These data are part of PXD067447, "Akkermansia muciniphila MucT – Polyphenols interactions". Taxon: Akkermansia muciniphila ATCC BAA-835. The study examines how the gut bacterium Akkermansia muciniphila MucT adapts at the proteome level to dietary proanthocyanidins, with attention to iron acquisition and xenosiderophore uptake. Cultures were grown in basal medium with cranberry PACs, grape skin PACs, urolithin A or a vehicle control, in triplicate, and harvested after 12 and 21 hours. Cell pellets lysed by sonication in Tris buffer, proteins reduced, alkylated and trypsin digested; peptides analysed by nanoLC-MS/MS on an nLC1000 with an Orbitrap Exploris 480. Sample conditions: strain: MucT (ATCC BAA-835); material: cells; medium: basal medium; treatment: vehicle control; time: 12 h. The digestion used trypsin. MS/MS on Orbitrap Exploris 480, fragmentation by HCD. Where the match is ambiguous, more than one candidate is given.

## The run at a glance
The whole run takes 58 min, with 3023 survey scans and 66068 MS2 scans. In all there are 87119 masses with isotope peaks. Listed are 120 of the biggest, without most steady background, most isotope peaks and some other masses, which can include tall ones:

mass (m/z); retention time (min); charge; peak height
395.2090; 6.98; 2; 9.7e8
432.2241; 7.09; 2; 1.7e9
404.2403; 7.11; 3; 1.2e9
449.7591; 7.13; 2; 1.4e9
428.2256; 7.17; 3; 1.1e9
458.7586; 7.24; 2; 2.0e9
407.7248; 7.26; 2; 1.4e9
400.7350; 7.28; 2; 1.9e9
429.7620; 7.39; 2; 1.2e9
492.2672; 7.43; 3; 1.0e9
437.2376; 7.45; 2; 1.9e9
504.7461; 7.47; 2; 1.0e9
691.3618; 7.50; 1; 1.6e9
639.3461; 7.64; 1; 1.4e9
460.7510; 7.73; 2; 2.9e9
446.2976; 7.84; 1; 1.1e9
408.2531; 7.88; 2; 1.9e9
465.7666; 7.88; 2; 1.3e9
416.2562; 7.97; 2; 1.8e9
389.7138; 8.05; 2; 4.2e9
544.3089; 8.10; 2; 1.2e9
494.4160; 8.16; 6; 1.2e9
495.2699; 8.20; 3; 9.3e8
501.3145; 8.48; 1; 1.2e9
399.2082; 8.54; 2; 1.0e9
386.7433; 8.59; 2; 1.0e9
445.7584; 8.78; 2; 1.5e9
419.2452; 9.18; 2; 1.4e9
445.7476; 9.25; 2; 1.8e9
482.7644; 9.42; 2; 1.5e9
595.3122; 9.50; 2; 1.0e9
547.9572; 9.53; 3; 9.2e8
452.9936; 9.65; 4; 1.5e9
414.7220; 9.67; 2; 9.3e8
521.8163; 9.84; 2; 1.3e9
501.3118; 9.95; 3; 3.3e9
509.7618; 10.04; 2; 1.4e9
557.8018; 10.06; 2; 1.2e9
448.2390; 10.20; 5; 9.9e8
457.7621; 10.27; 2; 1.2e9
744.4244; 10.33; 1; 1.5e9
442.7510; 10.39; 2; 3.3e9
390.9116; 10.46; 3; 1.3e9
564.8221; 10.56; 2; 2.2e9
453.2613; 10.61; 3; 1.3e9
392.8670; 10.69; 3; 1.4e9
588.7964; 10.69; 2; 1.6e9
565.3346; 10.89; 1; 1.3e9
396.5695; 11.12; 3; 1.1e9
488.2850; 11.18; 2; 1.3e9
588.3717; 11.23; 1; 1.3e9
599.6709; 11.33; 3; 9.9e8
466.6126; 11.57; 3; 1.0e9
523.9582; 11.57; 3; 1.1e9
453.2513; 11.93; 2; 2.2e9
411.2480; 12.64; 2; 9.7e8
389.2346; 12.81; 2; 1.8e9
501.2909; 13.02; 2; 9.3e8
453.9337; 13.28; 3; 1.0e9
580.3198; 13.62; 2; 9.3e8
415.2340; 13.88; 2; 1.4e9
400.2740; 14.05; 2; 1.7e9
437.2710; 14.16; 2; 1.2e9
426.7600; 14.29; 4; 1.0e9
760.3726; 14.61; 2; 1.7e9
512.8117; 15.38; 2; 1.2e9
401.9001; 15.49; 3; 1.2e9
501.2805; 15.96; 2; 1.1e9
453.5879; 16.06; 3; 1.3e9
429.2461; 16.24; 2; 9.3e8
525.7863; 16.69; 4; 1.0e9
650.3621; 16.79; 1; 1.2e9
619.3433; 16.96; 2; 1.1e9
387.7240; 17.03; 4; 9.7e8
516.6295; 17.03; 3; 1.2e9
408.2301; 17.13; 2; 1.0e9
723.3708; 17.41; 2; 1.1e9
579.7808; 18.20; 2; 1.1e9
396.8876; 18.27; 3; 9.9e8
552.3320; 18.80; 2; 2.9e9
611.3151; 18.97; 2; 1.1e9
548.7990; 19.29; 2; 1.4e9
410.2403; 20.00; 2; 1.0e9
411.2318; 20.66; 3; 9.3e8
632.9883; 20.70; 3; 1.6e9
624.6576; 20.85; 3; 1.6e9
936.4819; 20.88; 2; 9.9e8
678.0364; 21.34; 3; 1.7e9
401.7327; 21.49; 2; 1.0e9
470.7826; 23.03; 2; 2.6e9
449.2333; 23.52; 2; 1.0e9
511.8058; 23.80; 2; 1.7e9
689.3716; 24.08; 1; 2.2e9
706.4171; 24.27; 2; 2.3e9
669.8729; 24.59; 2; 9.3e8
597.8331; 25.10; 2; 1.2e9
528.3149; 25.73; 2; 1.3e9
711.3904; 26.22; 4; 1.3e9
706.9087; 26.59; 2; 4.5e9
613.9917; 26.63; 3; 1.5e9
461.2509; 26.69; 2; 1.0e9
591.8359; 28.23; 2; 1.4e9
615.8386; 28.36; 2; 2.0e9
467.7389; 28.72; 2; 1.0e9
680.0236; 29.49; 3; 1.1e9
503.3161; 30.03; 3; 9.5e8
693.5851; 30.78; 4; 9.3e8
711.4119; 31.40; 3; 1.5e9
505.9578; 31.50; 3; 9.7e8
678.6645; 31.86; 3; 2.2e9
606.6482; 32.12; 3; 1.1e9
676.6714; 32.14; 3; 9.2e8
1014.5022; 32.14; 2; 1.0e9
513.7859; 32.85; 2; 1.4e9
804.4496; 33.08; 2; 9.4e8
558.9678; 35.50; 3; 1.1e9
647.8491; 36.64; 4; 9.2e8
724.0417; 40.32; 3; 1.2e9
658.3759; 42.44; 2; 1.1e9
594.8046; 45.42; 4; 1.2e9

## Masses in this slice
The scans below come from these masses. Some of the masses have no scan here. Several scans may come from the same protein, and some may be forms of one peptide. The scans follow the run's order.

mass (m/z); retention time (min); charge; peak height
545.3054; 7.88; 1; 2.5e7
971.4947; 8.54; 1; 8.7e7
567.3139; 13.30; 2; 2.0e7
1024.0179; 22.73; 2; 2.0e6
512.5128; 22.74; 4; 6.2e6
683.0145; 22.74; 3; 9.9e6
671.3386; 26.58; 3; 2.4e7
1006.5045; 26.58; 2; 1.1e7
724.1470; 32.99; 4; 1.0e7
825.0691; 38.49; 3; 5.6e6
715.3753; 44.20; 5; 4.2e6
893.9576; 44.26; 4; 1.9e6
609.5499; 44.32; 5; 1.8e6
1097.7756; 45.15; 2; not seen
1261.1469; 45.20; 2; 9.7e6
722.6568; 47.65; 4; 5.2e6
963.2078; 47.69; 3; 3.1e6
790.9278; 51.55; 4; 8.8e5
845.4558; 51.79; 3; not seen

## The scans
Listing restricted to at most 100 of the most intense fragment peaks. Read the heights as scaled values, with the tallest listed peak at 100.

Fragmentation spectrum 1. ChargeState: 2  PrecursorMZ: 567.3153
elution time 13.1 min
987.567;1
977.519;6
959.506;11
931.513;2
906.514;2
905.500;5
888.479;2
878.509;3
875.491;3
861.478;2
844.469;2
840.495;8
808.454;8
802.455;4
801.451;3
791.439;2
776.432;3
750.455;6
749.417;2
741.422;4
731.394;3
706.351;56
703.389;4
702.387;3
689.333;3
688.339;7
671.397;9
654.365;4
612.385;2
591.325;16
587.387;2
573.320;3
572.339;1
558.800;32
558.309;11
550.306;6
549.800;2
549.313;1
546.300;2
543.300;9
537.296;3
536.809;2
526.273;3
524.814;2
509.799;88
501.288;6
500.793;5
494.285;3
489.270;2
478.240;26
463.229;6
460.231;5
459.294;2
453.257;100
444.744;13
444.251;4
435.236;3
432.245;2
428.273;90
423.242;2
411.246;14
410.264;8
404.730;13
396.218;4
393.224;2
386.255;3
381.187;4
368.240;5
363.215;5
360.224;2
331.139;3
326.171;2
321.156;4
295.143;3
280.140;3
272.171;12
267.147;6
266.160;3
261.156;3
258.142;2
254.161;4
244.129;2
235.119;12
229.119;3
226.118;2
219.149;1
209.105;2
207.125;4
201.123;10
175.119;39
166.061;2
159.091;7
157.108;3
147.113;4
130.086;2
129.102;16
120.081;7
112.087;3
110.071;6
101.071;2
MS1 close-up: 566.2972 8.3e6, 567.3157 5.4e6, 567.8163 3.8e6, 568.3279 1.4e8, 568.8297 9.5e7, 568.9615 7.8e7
Peak identities: none
Plausible peptides: not identified

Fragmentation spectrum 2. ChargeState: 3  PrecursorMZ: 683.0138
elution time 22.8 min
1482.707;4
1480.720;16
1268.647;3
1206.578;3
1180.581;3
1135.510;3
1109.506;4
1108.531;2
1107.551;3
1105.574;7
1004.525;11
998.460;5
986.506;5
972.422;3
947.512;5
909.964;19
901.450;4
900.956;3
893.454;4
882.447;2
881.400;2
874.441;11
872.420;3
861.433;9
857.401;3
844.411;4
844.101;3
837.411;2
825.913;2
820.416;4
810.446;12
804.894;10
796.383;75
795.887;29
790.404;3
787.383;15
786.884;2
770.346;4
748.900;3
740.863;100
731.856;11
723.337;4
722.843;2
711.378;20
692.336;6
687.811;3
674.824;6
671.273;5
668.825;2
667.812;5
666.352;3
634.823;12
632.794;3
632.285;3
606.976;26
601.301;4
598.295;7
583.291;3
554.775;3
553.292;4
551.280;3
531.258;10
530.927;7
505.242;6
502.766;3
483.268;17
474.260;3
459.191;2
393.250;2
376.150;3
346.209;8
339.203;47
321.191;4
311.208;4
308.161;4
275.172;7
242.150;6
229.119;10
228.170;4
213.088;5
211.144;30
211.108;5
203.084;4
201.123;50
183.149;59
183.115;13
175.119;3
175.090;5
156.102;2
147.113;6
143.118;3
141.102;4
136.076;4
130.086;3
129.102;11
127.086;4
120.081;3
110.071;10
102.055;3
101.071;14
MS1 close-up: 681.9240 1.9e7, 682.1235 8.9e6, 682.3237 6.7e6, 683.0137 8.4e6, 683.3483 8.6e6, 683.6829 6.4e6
Peak identities: 101.071 [imm Q] | 102.055 [a1] | 110.071 [imm H] | 129.102 [y1-18] | 130.086 [y1-17] | 136.076 [imm Y] | 147.113 [y1] | 183.149 [int. PI-28] | 201.123 [a2] | 211.108 [b2-18] | 211.144 [int. PI] | 213.088 [int. PD] | 229.119 [b2] | 242.150 [int. IQ] | 275.172 [y3] | 308.161 [b3-18] | 339.203 [int. PIQ] | 346.209 [y4] | 376.150 [int. PDY] | 474.260 [y9^2+] | 483.268 [y5] | 502.766 [y10^2+] | 551.280 [int. PIQPD] | 553.292 [y11^2+] | 598.295 [y6] | 606.976 [y17^3+] | 634.823 [y12^2+] | 668.825 [b12^2+] | 692.336 [y13^2+] | 711.378 [y7] | 731.856 [y14-18^2+] | 740.863 [y14^2+] | 795.887 [y15-18^2+] | 796.383 [y15-17^2+] | 804.894 [y15^2+] | 810.446 [y8] | 861.433 [y16^2+] | 900.956 [y17-18^2+] | 901.450 [y17-17^2+] | 909.964 [y17^2+] | 947.512 [y9] | 1004.525 [y10] | 1105.574 [y11] | 1268.647 [y12] | 1480.720 [y14]
Plausible peptides:
1. EVPIQPDYTGHVLDHAGAK [99%]
Source protein: Bifunctional protein PyrR (pyrR, B2ULR4)

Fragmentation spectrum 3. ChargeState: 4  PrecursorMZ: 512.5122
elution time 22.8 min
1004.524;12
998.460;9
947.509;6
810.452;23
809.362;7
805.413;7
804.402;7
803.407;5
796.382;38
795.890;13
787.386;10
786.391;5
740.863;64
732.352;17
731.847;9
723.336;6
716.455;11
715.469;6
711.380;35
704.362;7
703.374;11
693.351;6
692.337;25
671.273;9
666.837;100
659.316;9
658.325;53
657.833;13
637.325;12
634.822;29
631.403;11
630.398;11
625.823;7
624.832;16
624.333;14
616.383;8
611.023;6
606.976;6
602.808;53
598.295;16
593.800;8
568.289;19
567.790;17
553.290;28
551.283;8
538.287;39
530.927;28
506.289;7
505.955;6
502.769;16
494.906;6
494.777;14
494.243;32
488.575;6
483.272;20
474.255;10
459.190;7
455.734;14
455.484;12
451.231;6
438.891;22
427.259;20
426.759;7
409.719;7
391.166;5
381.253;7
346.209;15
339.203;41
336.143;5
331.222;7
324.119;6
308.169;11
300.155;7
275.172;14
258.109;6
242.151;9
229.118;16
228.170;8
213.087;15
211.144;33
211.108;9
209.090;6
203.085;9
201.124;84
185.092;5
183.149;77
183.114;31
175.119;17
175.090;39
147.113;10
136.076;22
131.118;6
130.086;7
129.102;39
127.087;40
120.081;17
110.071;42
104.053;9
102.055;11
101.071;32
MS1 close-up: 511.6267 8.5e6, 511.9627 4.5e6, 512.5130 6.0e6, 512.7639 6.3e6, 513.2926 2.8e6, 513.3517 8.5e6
Same neutral mass as scan 2, at another charge and at about the same time. Recurring here: that scan's y9^2+, y10, y10^2+, y11^2+, y12^2+, y13^2+, y14^2+ and y17^3+.
Peak identities: 101.071 [imm Q] | 102.055 [a1] | 110.071 [imm H] | 129.102 [y1-18] | 130.086 [y1-17] | 136.076 [imm Y] | 147.113 [y1] | 201.124 [a2] | 211.108 [b2-18] | 229.118 [b2] | 275.172 [y3] | 339.203 [int. PIQ] | 346.209 [y4] | 455.484 [y17^4+] | 455.734 [y17^4+ isotope] | 474.255 [y9^2+] | 483.272 [y5] | 494.243 [y14^3+] | 502.769 [y10^2+] | 551.283 [int. PIQPD] | 553.290 [y11^2+] | 598.295 [y6] | 606.976 [y17^3+] | 625.823 [y12-18^2+] | 634.822 [y12^2+] | 692.337 [y13^2+] | 711.380 [y7] | 731.847 [y14-18^2+] | 732.352 [y14-17^2+] | 740.863 [y14^2+] | 795.890 [y15-18^2+] | 796.382 [y15-17^2+] | 810.452 [y8] | 947.509 [y9] | 1004.524 [y10]
Plausible peptides:
1. EVPIQPDYTGHVLDHAGAK [99%]
Source protein: Bifunctional protein PyrR (pyrR, B2ULR4)

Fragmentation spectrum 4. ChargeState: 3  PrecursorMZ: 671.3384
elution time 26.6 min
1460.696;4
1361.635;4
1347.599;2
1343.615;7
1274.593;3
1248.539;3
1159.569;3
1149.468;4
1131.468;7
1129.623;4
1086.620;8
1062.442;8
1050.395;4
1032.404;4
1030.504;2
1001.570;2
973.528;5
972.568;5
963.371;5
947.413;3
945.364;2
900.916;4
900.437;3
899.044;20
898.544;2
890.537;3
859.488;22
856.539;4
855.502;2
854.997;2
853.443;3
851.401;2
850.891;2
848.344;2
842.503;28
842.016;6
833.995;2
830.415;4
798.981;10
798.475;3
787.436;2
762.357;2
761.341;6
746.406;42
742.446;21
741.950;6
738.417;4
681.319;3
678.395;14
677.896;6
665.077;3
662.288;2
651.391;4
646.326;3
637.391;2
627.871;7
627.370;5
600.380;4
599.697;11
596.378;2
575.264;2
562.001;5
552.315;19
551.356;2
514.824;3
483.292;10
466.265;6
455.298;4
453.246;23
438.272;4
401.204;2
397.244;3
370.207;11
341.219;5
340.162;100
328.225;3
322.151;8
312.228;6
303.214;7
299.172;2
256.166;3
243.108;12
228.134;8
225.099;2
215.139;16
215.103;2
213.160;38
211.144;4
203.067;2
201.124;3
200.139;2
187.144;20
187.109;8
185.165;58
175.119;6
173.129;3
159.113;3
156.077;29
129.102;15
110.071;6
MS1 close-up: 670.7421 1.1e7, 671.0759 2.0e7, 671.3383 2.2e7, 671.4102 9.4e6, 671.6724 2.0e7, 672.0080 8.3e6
Peak identities: 110.071 [imm H] | 156.077 [y1] | 159.113 [int. VS-28] | 185.165 [a2] | 187.109 [int. VS] | 203.067 [int. DS] | 211.144 [int. IP] | 213.160 [b2] | 225.099 [y2-18] | 243.108 [y2] | 312.228 [b3] | 322.151 [y3-18] | 340.162 [y3] | 397.244 [int. VIPS] | 401.204 [int. DSVV] | 453.246 [y4] | 552.315 [y5] | 651.391 [y6] | 681.319 [b13^2+] | 738.417 [y7] | 787.436 [b7] | 850.891 [y16^2+] | 853.443 [y8] | 900.437 [y17^2+] | 1159.569 [b11] | 1274.593 [b12] | 1343.615 [b13-18] | 1361.635 [b13] | 1460.696 [b14]
Plausible peptides:
1. VIVSMKEADGEDSVVIPSH [99%]
Source protein: Bifunctional protein PyrR (pyrR, B2ULR4)

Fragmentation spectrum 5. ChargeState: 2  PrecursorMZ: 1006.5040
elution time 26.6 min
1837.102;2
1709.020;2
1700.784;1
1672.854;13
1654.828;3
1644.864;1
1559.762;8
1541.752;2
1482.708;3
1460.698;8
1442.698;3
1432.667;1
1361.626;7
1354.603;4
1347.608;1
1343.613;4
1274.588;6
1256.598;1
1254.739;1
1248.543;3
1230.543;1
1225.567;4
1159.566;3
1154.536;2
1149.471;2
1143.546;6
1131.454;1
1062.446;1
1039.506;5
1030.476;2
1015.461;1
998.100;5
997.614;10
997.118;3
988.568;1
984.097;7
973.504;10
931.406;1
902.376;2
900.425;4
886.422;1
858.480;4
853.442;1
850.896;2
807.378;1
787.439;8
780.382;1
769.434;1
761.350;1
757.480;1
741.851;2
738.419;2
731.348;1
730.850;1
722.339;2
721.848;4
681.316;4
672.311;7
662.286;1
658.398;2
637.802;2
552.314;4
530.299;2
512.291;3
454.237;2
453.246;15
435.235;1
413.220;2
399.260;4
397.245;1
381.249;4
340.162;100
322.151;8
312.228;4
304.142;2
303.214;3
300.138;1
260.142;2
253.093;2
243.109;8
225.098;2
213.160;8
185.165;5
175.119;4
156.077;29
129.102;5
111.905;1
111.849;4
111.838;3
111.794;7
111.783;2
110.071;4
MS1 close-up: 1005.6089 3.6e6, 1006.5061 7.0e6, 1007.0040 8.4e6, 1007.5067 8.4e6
The same neutral mass as scan 4, at another charge and at about the same time. Recurring here: scan 4's y2, y3, y4, y5, y7, y8, y16^2+ and y17^2+.
Peak identities: 110.071 [imm H] | 156.077 [y1] | 185.165 [a2] | 213.160 [b2] | 225.098 [y2-18] | 243.109 [y2] | 260.142 [int. MK] | 312.228 [b3] | 322.151 [y3-18] | 340.162 [y3] | 381.249 [b4-18] | 397.245 [int. VIPS] | 399.260 [b4] | 435.235 [y4-18] | 453.246 [y4] | 512.291 [b5-18] | 530.299 [b5] | 552.314 [y5] | 637.802 [b12^2+] | 658.398 [b6] | 672.311 [b13-18^2+] | 681.316 [b13^2+] | 721.848 [b14-18^2+] | 722.339 [b14-17^2+] | 730.850 [b14^2+] | 731.348 [b14^2+ isotope] | 738.419 [y7] | 741.851 [y14^2+] | 769.434 [b7-18] | 780.382 [b15^2+] | 787.439 [b7] | 807.378 [y15^2+] | 850.896 [y16^2+] | 853.442 [y8] | 858.480 [b8] | 900.425 [y17^2+] | 973.504 [b9] | 1039.506 [y10] | 1154.536 [y11] | 1159.566 [b11] | 1225.567 [y12] | 1274.588 [b12] | 1343.613 [b13-18] | 1354.603 [y13] | 1361.626 [b13] | 1460.698 [b14] | 1482.708 [y14] | 1541.752 [b15-18] | 1559.762 [b15] | 1654.828 [b16-18] | 1672.854 [b16] | 1700.784 [y16]
Plausible peptides:
1. VIVSMKEADGEDSVVIPSH [99%]
Source protein: Bifunctional protein PyrR (pyrR, B2ULR4)

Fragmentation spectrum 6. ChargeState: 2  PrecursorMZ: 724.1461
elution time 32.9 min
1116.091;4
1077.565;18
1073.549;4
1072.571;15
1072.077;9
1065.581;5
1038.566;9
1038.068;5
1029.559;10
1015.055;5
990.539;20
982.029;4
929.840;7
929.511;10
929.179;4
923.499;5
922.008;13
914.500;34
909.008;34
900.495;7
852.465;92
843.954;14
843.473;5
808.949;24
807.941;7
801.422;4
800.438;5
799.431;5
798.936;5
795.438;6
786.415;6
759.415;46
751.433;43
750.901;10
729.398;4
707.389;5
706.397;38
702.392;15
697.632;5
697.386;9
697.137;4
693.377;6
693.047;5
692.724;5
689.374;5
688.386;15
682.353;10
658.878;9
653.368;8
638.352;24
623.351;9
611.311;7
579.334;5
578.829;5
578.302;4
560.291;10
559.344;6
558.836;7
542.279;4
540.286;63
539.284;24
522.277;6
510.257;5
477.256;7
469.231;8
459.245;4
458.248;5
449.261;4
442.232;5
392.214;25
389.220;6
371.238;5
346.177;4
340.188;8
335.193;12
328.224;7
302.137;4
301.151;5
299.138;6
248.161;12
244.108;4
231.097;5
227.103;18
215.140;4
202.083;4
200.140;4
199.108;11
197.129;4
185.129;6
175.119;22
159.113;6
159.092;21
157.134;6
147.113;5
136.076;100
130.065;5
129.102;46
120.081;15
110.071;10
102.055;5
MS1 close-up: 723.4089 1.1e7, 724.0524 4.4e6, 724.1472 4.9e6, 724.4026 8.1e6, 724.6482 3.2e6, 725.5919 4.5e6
Peak identities: none
Plausible peptides: no peptide assigned

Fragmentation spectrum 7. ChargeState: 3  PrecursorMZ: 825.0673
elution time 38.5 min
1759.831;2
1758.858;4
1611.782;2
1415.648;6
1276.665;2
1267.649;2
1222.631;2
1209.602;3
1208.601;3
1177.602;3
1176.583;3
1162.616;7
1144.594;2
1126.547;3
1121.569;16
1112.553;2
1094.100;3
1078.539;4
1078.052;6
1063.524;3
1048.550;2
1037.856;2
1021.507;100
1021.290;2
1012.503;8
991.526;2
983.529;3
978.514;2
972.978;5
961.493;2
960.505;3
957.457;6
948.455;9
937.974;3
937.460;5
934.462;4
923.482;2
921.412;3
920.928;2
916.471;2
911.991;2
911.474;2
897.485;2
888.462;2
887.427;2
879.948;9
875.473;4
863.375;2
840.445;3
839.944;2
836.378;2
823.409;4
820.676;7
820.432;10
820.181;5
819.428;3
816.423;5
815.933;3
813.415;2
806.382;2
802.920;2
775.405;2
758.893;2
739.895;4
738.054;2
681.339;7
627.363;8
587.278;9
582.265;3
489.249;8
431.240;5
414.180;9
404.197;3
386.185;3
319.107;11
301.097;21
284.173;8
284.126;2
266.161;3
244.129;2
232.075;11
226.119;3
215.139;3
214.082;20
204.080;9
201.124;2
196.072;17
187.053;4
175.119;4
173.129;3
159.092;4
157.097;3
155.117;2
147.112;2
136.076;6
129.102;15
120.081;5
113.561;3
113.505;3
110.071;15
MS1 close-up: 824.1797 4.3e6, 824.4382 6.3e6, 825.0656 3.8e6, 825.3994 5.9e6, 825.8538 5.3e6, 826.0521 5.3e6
Peak identities: 110.071 [imm H] | 120.081 [imm F] | 129.102 [y1-18] | 147.112 [y1] | 173.129 [int. SI-28] | 201.124 [int. SI] | 204.080 [a2] | 232.075 [b2] | 266.161 [y2-18] | 284.126 [int. PAD] | 284.173 [y2] | 301.097 [b3-18] | 319.107 [b3] | 414.180 [b4-18] | 431.240 [y3] | 582.265 [b6-18] | 627.363 [y5] | 758.893 [y13^2+] | 823.409 [y14^2+] | 879.948 [y15^2+] | 916.471 [y8] | 937.460 [y16^2+] | 972.978 [y17^2+] | 1012.503 [y18-18^2+] | 1021.507 [y18^2+] | 1078.052 [y19^2+] | 1112.553 [y20-18^2+] | 1121.569 [y20^2+] | 1208.601 [y21^2+]
Plausible peptides:
1. GC[+71.0371]SIPADLESELRDTGMPVFHK [90%]
Source protein: S-adenosylmethionine-dependent methyltransferase domain-containing protein (Amuc_1977, B2UNS4)

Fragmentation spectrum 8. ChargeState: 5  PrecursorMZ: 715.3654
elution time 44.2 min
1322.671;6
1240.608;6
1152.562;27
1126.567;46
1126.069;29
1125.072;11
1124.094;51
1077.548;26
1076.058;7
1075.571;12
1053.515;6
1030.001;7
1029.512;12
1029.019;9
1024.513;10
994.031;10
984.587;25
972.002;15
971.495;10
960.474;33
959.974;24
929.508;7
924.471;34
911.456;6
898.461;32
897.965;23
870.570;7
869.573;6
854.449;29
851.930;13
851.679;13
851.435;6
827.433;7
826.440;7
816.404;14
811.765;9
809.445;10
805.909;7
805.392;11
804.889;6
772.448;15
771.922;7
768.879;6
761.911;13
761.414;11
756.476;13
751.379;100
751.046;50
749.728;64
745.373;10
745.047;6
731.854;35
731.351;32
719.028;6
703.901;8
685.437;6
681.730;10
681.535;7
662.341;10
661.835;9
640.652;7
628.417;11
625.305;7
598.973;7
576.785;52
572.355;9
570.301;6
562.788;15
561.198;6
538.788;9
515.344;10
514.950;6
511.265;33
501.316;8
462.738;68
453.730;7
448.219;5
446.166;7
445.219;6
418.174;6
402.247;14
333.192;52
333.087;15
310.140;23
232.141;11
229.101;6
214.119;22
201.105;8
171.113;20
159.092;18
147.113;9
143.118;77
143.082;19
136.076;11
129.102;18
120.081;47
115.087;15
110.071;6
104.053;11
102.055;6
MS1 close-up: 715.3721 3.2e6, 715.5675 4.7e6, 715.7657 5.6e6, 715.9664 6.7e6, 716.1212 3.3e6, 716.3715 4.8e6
Peak identities: 102.055 [imm E] | 104.053 [imm M] | 110.071 [imm H] | 120.081 [imm F] | 129.102 [y1-18] | 136.076 [imm Y] | 143.118 [a2] | 147.113 [y1] | 159.092 [imm W] | 171.113 [b2] | 310.140 [int. PPD] | 333.192 [y2] | 448.219 [y3] | 538.788 [b10-18^2+] | 598.973 [y14^3+] | 661.835 [b12^2+] | 662.341 [b12^2+ isotope] | 703.901 [y10^2+] | 751.046 [y18^3+] | 751.379 [y18^3+ isotope] | 761.414 [y11^2+] | 761.911 [y11^2+ isotope] | 816.404 [b15^2+] | 854.449 [y13^2+] | 897.965 [y14^2+] | 898.461 [y14^2+ isotope] | 971.495 [y15^2+] | 972.002 [y15^2+ isotope] | 1029.019 [y16^2+] | 1029.512 [y16^2+ isotope] | 1077.548 [y17^2+] | 1126.069 [y18^2+] | 1126.567 [y18^2+ isotope] | 1322.671 [b12]
Plausible peptides:
1. AVPGFRLTHDPMPPDFSGEDYLKRLWVDWK [90%]
Source protein: S-adenosylmethionine-dependent methyltransferase domain-containing protein (Amuc_1977, B2UNS4)

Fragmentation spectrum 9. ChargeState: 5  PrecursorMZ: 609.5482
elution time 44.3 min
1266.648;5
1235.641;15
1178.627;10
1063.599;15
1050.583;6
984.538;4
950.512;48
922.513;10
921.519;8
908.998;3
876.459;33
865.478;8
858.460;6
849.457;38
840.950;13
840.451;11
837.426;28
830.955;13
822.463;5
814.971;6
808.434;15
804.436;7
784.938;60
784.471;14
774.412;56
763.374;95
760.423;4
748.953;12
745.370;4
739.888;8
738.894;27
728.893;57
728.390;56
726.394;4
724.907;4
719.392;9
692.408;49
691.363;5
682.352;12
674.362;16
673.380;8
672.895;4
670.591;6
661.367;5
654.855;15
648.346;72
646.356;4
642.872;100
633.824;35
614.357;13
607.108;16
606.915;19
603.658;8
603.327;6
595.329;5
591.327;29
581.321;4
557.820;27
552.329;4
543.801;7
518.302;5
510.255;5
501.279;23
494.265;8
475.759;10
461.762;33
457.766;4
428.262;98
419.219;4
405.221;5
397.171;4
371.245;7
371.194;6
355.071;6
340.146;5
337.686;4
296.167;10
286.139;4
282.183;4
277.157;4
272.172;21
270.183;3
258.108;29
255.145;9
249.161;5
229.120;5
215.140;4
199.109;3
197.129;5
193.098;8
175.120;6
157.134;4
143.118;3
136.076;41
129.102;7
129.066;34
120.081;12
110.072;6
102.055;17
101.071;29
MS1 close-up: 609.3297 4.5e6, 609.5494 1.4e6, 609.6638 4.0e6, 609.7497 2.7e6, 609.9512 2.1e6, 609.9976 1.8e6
Peak identities: 101.071 [imm Q] | 102.055 [imm E] | 110.072 [imm H] | 120.081 [imm F] | 175.120 [y1] | 270.183 [int. GIV] | 282.183 [int. PLA] | 340.146 [b3] | 397.171 [b4] | 457.766 [y8^2+] | 494.265 [int. PGEPL] | 501.279 [y9^2+] | 510.255 [b5] | 557.820 [y10^2+] | 614.357 [y11^2+] | 633.824 [b12^2+] | 642.872 [y12^2+] | 682.352 [b13^2+] | 692.408 [y13^2+] | 738.894 [b14^2+] | 748.953 [y14^2+] | 774.412 [b15^2+] | 784.471 [y15^2+] | 830.955 [b16^2+] | 908.998 [b18^2+] | 984.538 [y9-17] | 1266.648 [b12]
Plausible peptides:
1. MAHGIVARFPGEPLAIVGLLSQGDVIARR [99%]
Source protein: Bifunctional protein PyrR (pyrR, B2ULR4)
Likely interfering peptide: GAELFRYLLDGYGVPR (3+, m/z 609.33): 129.066 [b2] | 258.108 [b3] | 272.172 [y2] | 371.194 [b4] | 428.262 [y4] | 591.327 [y5] | 648.346 [y6] | 674.362 [b6] | 763.374 [y7] | 837.426 [b7] | 876.459 [y8] | 950.512 [b8] | 1063.599 [b9] | 1178.627 [b10] | 1235.641 [b11]

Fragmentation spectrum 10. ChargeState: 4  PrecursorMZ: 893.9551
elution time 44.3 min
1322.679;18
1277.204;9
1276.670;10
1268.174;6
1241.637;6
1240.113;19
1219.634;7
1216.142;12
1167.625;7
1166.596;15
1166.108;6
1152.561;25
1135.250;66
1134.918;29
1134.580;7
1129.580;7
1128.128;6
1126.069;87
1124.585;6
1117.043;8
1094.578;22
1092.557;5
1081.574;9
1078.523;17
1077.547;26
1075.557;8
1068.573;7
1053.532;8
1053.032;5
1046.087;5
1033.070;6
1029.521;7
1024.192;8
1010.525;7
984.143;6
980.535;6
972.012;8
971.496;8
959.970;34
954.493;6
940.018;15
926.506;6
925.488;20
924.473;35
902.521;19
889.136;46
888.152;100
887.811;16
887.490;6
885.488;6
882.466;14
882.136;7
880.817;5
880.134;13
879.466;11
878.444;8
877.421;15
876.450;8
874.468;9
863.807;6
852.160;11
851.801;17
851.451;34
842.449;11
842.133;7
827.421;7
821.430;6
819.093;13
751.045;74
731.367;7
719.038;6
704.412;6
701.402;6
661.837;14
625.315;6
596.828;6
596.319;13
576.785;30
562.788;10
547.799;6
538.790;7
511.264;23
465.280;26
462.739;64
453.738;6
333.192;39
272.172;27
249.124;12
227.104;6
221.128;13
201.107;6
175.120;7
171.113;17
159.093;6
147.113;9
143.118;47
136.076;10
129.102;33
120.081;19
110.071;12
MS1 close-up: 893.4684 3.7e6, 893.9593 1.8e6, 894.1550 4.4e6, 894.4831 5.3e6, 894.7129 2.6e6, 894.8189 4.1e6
The same neutral mass as scan 8, at another charge and at about the same time. The peaks in common include scan 8's b12, b12^2+, y1, y2, y15^2+, y17^2+, y18^2+ and y18^3+.
Peak identities: 110.071 [imm H] | 120.081 [imm F] | 129.102 [y1-18] | 136.076 [imm Y] | 143.118 [a2] | 147.113 [y1] | 159.093 [imm W] | 171.113 [b2] | 333.192 [y2] | 538.790 [b10-18^2+] | 547.799 [b10^2+] | 596.319 [b11^2+] | 661.837 [b12^2+] | 751.045 [y18^3+] | 971.496 [y15^2+] | 1077.547 [y17^2+] | 1094.578 [b10] | 1117.043 [y18-18^2+] | 1126.069 [y18^2+] | 1134.918 [y28^3+] | 1135.250 [y28^3+ isotope] | 1240.113 [y20^2+] | 1322.679 [b12]
Plausible peptides:
1. AVPGFRLTHDPMPPDFSGEDYLKRLWVDWK [90%]
Source protein: S-adenosylmethionine-dependent methyltransferase domain-containing protein (Amuc_1977, B2UNS4)

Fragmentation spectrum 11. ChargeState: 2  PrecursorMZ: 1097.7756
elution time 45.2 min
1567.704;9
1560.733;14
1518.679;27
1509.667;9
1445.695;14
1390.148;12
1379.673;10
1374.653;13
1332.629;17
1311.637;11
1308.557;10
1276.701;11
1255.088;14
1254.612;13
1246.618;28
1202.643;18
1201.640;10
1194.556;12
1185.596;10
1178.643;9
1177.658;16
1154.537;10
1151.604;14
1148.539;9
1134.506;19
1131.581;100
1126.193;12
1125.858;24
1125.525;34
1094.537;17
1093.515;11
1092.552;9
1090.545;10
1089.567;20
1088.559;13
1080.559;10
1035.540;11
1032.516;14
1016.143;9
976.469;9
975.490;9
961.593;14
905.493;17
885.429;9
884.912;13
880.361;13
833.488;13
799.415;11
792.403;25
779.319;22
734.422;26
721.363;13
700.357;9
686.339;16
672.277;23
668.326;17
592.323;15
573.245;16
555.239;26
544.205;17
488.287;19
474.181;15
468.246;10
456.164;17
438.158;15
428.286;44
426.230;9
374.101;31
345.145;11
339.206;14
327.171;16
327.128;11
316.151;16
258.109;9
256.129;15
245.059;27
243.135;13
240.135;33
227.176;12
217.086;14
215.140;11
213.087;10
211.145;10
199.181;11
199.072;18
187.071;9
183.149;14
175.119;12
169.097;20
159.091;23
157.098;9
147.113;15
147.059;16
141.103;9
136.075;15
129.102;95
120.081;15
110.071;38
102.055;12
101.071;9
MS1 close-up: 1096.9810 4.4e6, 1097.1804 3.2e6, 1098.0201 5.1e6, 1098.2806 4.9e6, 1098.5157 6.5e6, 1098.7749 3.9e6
Peak identities: none
Plausible peptides: unknown

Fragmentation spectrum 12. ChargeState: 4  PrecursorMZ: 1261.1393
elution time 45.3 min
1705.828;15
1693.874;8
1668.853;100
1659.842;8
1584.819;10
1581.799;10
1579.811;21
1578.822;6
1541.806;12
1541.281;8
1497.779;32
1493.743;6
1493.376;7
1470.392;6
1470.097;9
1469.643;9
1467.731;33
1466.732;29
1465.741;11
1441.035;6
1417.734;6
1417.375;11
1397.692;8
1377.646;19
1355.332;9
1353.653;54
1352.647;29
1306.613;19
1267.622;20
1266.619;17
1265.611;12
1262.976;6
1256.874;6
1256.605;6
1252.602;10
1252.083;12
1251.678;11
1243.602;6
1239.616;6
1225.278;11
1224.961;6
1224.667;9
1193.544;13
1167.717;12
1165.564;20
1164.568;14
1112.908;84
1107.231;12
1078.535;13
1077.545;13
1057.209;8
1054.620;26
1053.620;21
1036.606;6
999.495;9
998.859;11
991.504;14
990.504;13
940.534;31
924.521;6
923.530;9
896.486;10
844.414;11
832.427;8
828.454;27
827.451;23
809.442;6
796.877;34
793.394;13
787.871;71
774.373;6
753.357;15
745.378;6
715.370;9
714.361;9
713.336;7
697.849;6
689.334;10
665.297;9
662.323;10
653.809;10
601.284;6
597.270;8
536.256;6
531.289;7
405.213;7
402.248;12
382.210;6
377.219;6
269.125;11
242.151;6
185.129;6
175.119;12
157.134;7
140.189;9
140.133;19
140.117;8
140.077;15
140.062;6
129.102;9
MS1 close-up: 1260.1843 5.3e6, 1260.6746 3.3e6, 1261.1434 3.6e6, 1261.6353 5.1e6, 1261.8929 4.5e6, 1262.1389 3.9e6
Peak identities: none
Plausible peptides: unassigned
Seems to contain ions of: ILLTEQEILLSTSSGTGLMEGAVR (2+, m/z 1259.68): 175.119 [y1] | 402.248 [y4] | 531.289 [y5] | 827.451 [b7] | 940.534 [b8] | 990.504 [y10] | 1053.620 [b9] | 1164.568 [y12] | 1265.611 [y13] | 1352.647 [y14] | 1578.822 [y16]

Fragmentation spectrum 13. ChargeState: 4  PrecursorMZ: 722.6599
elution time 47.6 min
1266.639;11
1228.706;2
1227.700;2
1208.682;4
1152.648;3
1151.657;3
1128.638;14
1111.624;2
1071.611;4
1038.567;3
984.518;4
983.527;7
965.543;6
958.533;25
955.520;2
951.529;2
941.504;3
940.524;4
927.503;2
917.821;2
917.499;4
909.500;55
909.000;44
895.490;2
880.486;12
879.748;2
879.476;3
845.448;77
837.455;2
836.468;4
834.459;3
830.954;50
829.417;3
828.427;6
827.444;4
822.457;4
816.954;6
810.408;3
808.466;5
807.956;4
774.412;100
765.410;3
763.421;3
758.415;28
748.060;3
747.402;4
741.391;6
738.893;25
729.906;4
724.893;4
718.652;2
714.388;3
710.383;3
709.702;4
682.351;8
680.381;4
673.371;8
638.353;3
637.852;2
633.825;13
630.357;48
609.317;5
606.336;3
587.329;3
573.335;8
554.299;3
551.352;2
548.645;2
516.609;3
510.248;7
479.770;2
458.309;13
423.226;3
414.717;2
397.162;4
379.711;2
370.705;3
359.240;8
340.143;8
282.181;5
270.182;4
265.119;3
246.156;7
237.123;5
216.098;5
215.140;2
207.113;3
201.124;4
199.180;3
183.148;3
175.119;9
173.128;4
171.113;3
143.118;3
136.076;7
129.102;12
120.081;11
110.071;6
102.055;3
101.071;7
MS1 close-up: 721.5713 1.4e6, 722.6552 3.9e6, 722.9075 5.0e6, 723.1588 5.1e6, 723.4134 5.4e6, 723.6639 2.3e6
Against scan 9, the neutral mass is about 156.09 Da lighter. The peaks in common include scan 9's b12, b12^2+, b13^2+, b14^2+, b15^2+, b16^2+, b18^2+ and y1. Shifted by that mass, divided by the ion's charge: scan 9's y8^2+ to 379.711 (y7^2+ here), y9^2+ to 423.226 (y8^2+ here), y10^2+ to 479.770 (y9^2+ here).
Peak identities: 101.071 [imm Q] | 102.055 [imm E] | 110.071 [imm H] | 120.081 [imm F] | 143.118 [int. GI-28] | 171.113 [int. GI] | 173.128 [int. LS-28] | 175.119 [y1] | 201.124 [int. LS] | 216.098 [int. SQ] | 246.156 [y2] | 270.182 [int. GIV] | 282.181 [int. PLA] | 340.143 [b3] | 359.240 [y3] | 370.705 [y7-18^2+] | 379.711 [y7^2+] | 397.162 [b4] | 414.717 [y8-17^2+] | 423.226 [y8^2+] | 458.309 [y4] | 479.770 [y9^2+] | 510.248 [b5] | 516.609 [b15^3+] | 551.352 [int. PLAIVG] | 554.299 [b16^3+] | 573.335 [y5] | 587.329 [b17^3+] | 606.336 [b18^3+] | 609.317 [b6] | 630.357 [y6] | 633.825 [b12^2+] | 682.351 [b13^2+] | 738.893 [b14^2+] | 741.391 [y7-17] | 758.415 [y7] | 765.410 [b15-18^2+] | 774.412 [b15^2+] | 827.444 [y8-18] | 828.427 [y8-17] | 830.954 [b16^2+] | 845.448 [y8] | 880.486 [b17^2+] | 909.000 [b18^2+] | 909.500 [b18^2+ isotope] | 940.524 [y9-18] | 941.504 [y9-17] | 958.533 [y9] | 965.543 [b19^2+] | 983.527 [b9] | 1071.611 [y10] | 1128.638 [y11] | 1227.700 [y12] | 1228.706 [y12 isotope] | 1266.639 [b12]
Plausible peptides:
1. MAHGIVARFPGEPLAIVGLLSQGDVIAR [99%]
Source protein: Bifunctional protein PyrR (pyrR, B2ULR4)

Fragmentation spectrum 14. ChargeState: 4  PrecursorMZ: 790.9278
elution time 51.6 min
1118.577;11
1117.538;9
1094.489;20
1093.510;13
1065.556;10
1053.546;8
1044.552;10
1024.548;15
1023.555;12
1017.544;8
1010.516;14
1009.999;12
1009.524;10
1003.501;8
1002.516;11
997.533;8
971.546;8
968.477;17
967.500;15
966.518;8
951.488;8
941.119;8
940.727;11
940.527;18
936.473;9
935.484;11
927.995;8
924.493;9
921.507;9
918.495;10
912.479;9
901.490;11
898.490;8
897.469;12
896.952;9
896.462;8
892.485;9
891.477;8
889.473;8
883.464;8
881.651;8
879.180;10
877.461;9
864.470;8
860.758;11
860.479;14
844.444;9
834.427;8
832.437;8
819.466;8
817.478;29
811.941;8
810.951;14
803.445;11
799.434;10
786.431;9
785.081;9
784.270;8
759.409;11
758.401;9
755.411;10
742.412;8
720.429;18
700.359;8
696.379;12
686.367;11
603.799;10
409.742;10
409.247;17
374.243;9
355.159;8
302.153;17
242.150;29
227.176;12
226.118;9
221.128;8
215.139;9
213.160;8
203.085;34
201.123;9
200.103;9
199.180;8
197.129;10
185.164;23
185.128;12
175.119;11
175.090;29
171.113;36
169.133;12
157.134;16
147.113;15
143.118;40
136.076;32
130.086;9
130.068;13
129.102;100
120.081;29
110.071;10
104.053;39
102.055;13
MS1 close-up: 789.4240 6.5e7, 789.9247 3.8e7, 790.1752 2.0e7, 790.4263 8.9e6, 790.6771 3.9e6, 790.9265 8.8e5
Peak identities: none
Plausible peptides: unassigned

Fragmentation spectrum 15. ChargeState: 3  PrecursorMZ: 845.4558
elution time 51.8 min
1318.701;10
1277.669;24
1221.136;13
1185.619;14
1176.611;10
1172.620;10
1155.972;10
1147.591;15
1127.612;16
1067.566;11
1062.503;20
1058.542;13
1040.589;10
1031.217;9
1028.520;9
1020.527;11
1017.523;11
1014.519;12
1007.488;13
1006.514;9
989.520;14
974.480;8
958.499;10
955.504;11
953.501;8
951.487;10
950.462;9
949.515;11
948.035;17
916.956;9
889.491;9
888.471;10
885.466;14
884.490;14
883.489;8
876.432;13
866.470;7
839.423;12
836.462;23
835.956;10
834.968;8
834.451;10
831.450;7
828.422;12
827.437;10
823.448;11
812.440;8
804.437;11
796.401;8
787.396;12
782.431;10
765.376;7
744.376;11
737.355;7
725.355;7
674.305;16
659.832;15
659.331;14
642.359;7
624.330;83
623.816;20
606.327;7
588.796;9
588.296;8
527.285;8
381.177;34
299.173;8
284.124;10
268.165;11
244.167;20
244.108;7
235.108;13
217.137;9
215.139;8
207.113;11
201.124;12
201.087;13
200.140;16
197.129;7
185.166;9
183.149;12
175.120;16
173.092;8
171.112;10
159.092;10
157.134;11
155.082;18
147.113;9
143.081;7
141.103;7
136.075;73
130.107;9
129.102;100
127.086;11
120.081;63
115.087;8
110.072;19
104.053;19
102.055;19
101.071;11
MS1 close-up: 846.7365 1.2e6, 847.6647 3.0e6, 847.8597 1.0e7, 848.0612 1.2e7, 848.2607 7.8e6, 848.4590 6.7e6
Peak identities: none
Plausible peptides: not identified

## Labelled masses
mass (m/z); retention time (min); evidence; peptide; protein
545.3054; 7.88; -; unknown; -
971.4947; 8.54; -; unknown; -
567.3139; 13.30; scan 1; unknown; -
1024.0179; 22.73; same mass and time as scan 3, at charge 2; EVPIQPDYTGHVLDHAGAK; pyrR
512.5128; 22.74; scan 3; EVPIQPDYTGHVLDHAGAK; pyrR
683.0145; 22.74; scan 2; EVPIQPDYTGHVLDHAGAK; pyrR
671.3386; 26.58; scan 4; VIVSMKEADGEDSVVIPSH; pyrR
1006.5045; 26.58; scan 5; VIVSMKEADGEDSVVIPSH; pyrR
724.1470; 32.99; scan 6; unknown; -
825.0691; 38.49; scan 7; GC[+71.0371]SIPADLESELRDTGMPVFHK; S-adenosylmethionine-dependent methyltransferase domain-containing protein (B2UNS4)
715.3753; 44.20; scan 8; AVPGFRLTHDPMPPDFSGEDYLKRLWVDWK; S-adenosylmethionine-dependent methyltransferase domain-containing protein (B2UNS4)
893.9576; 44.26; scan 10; AVPGFRLTHDPMPPDFSGEDYLKRLWVDWK; S-adenosylmethionine-dependent methyltransferase domain-containing protein (B2UNS4)
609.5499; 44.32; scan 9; MAHGIVARFPGEPLAIVGLLSQGDVIARR; pyrR
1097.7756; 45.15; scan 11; unknown; -
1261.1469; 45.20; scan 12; unknown; -
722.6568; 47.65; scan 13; MAHGIVARFPGEPLAIVGLLSQGDVIAR; pyrR
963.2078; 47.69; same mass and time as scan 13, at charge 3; MAHGIVARFPGEPLAIVGLLSQGDVIAR; pyrR
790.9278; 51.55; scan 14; unknown; -
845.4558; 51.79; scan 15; unknown; -

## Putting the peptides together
- Scans 2, 3, 4, 5, 9 and 13: 4 peptides of Bifunctional protein PyrR (pyrR, B2ULR4). These scans cover residues 22-50 and 140-177 of its 177 residues.
- Scans 7, 8 and 10: 2 peptides of S-adenosylmethionine-dependent methyltransferase domain-containing protein (Amuc_1977, B2UNS4). These scans cover residues 51-72 and 268-297 of its 297 residues.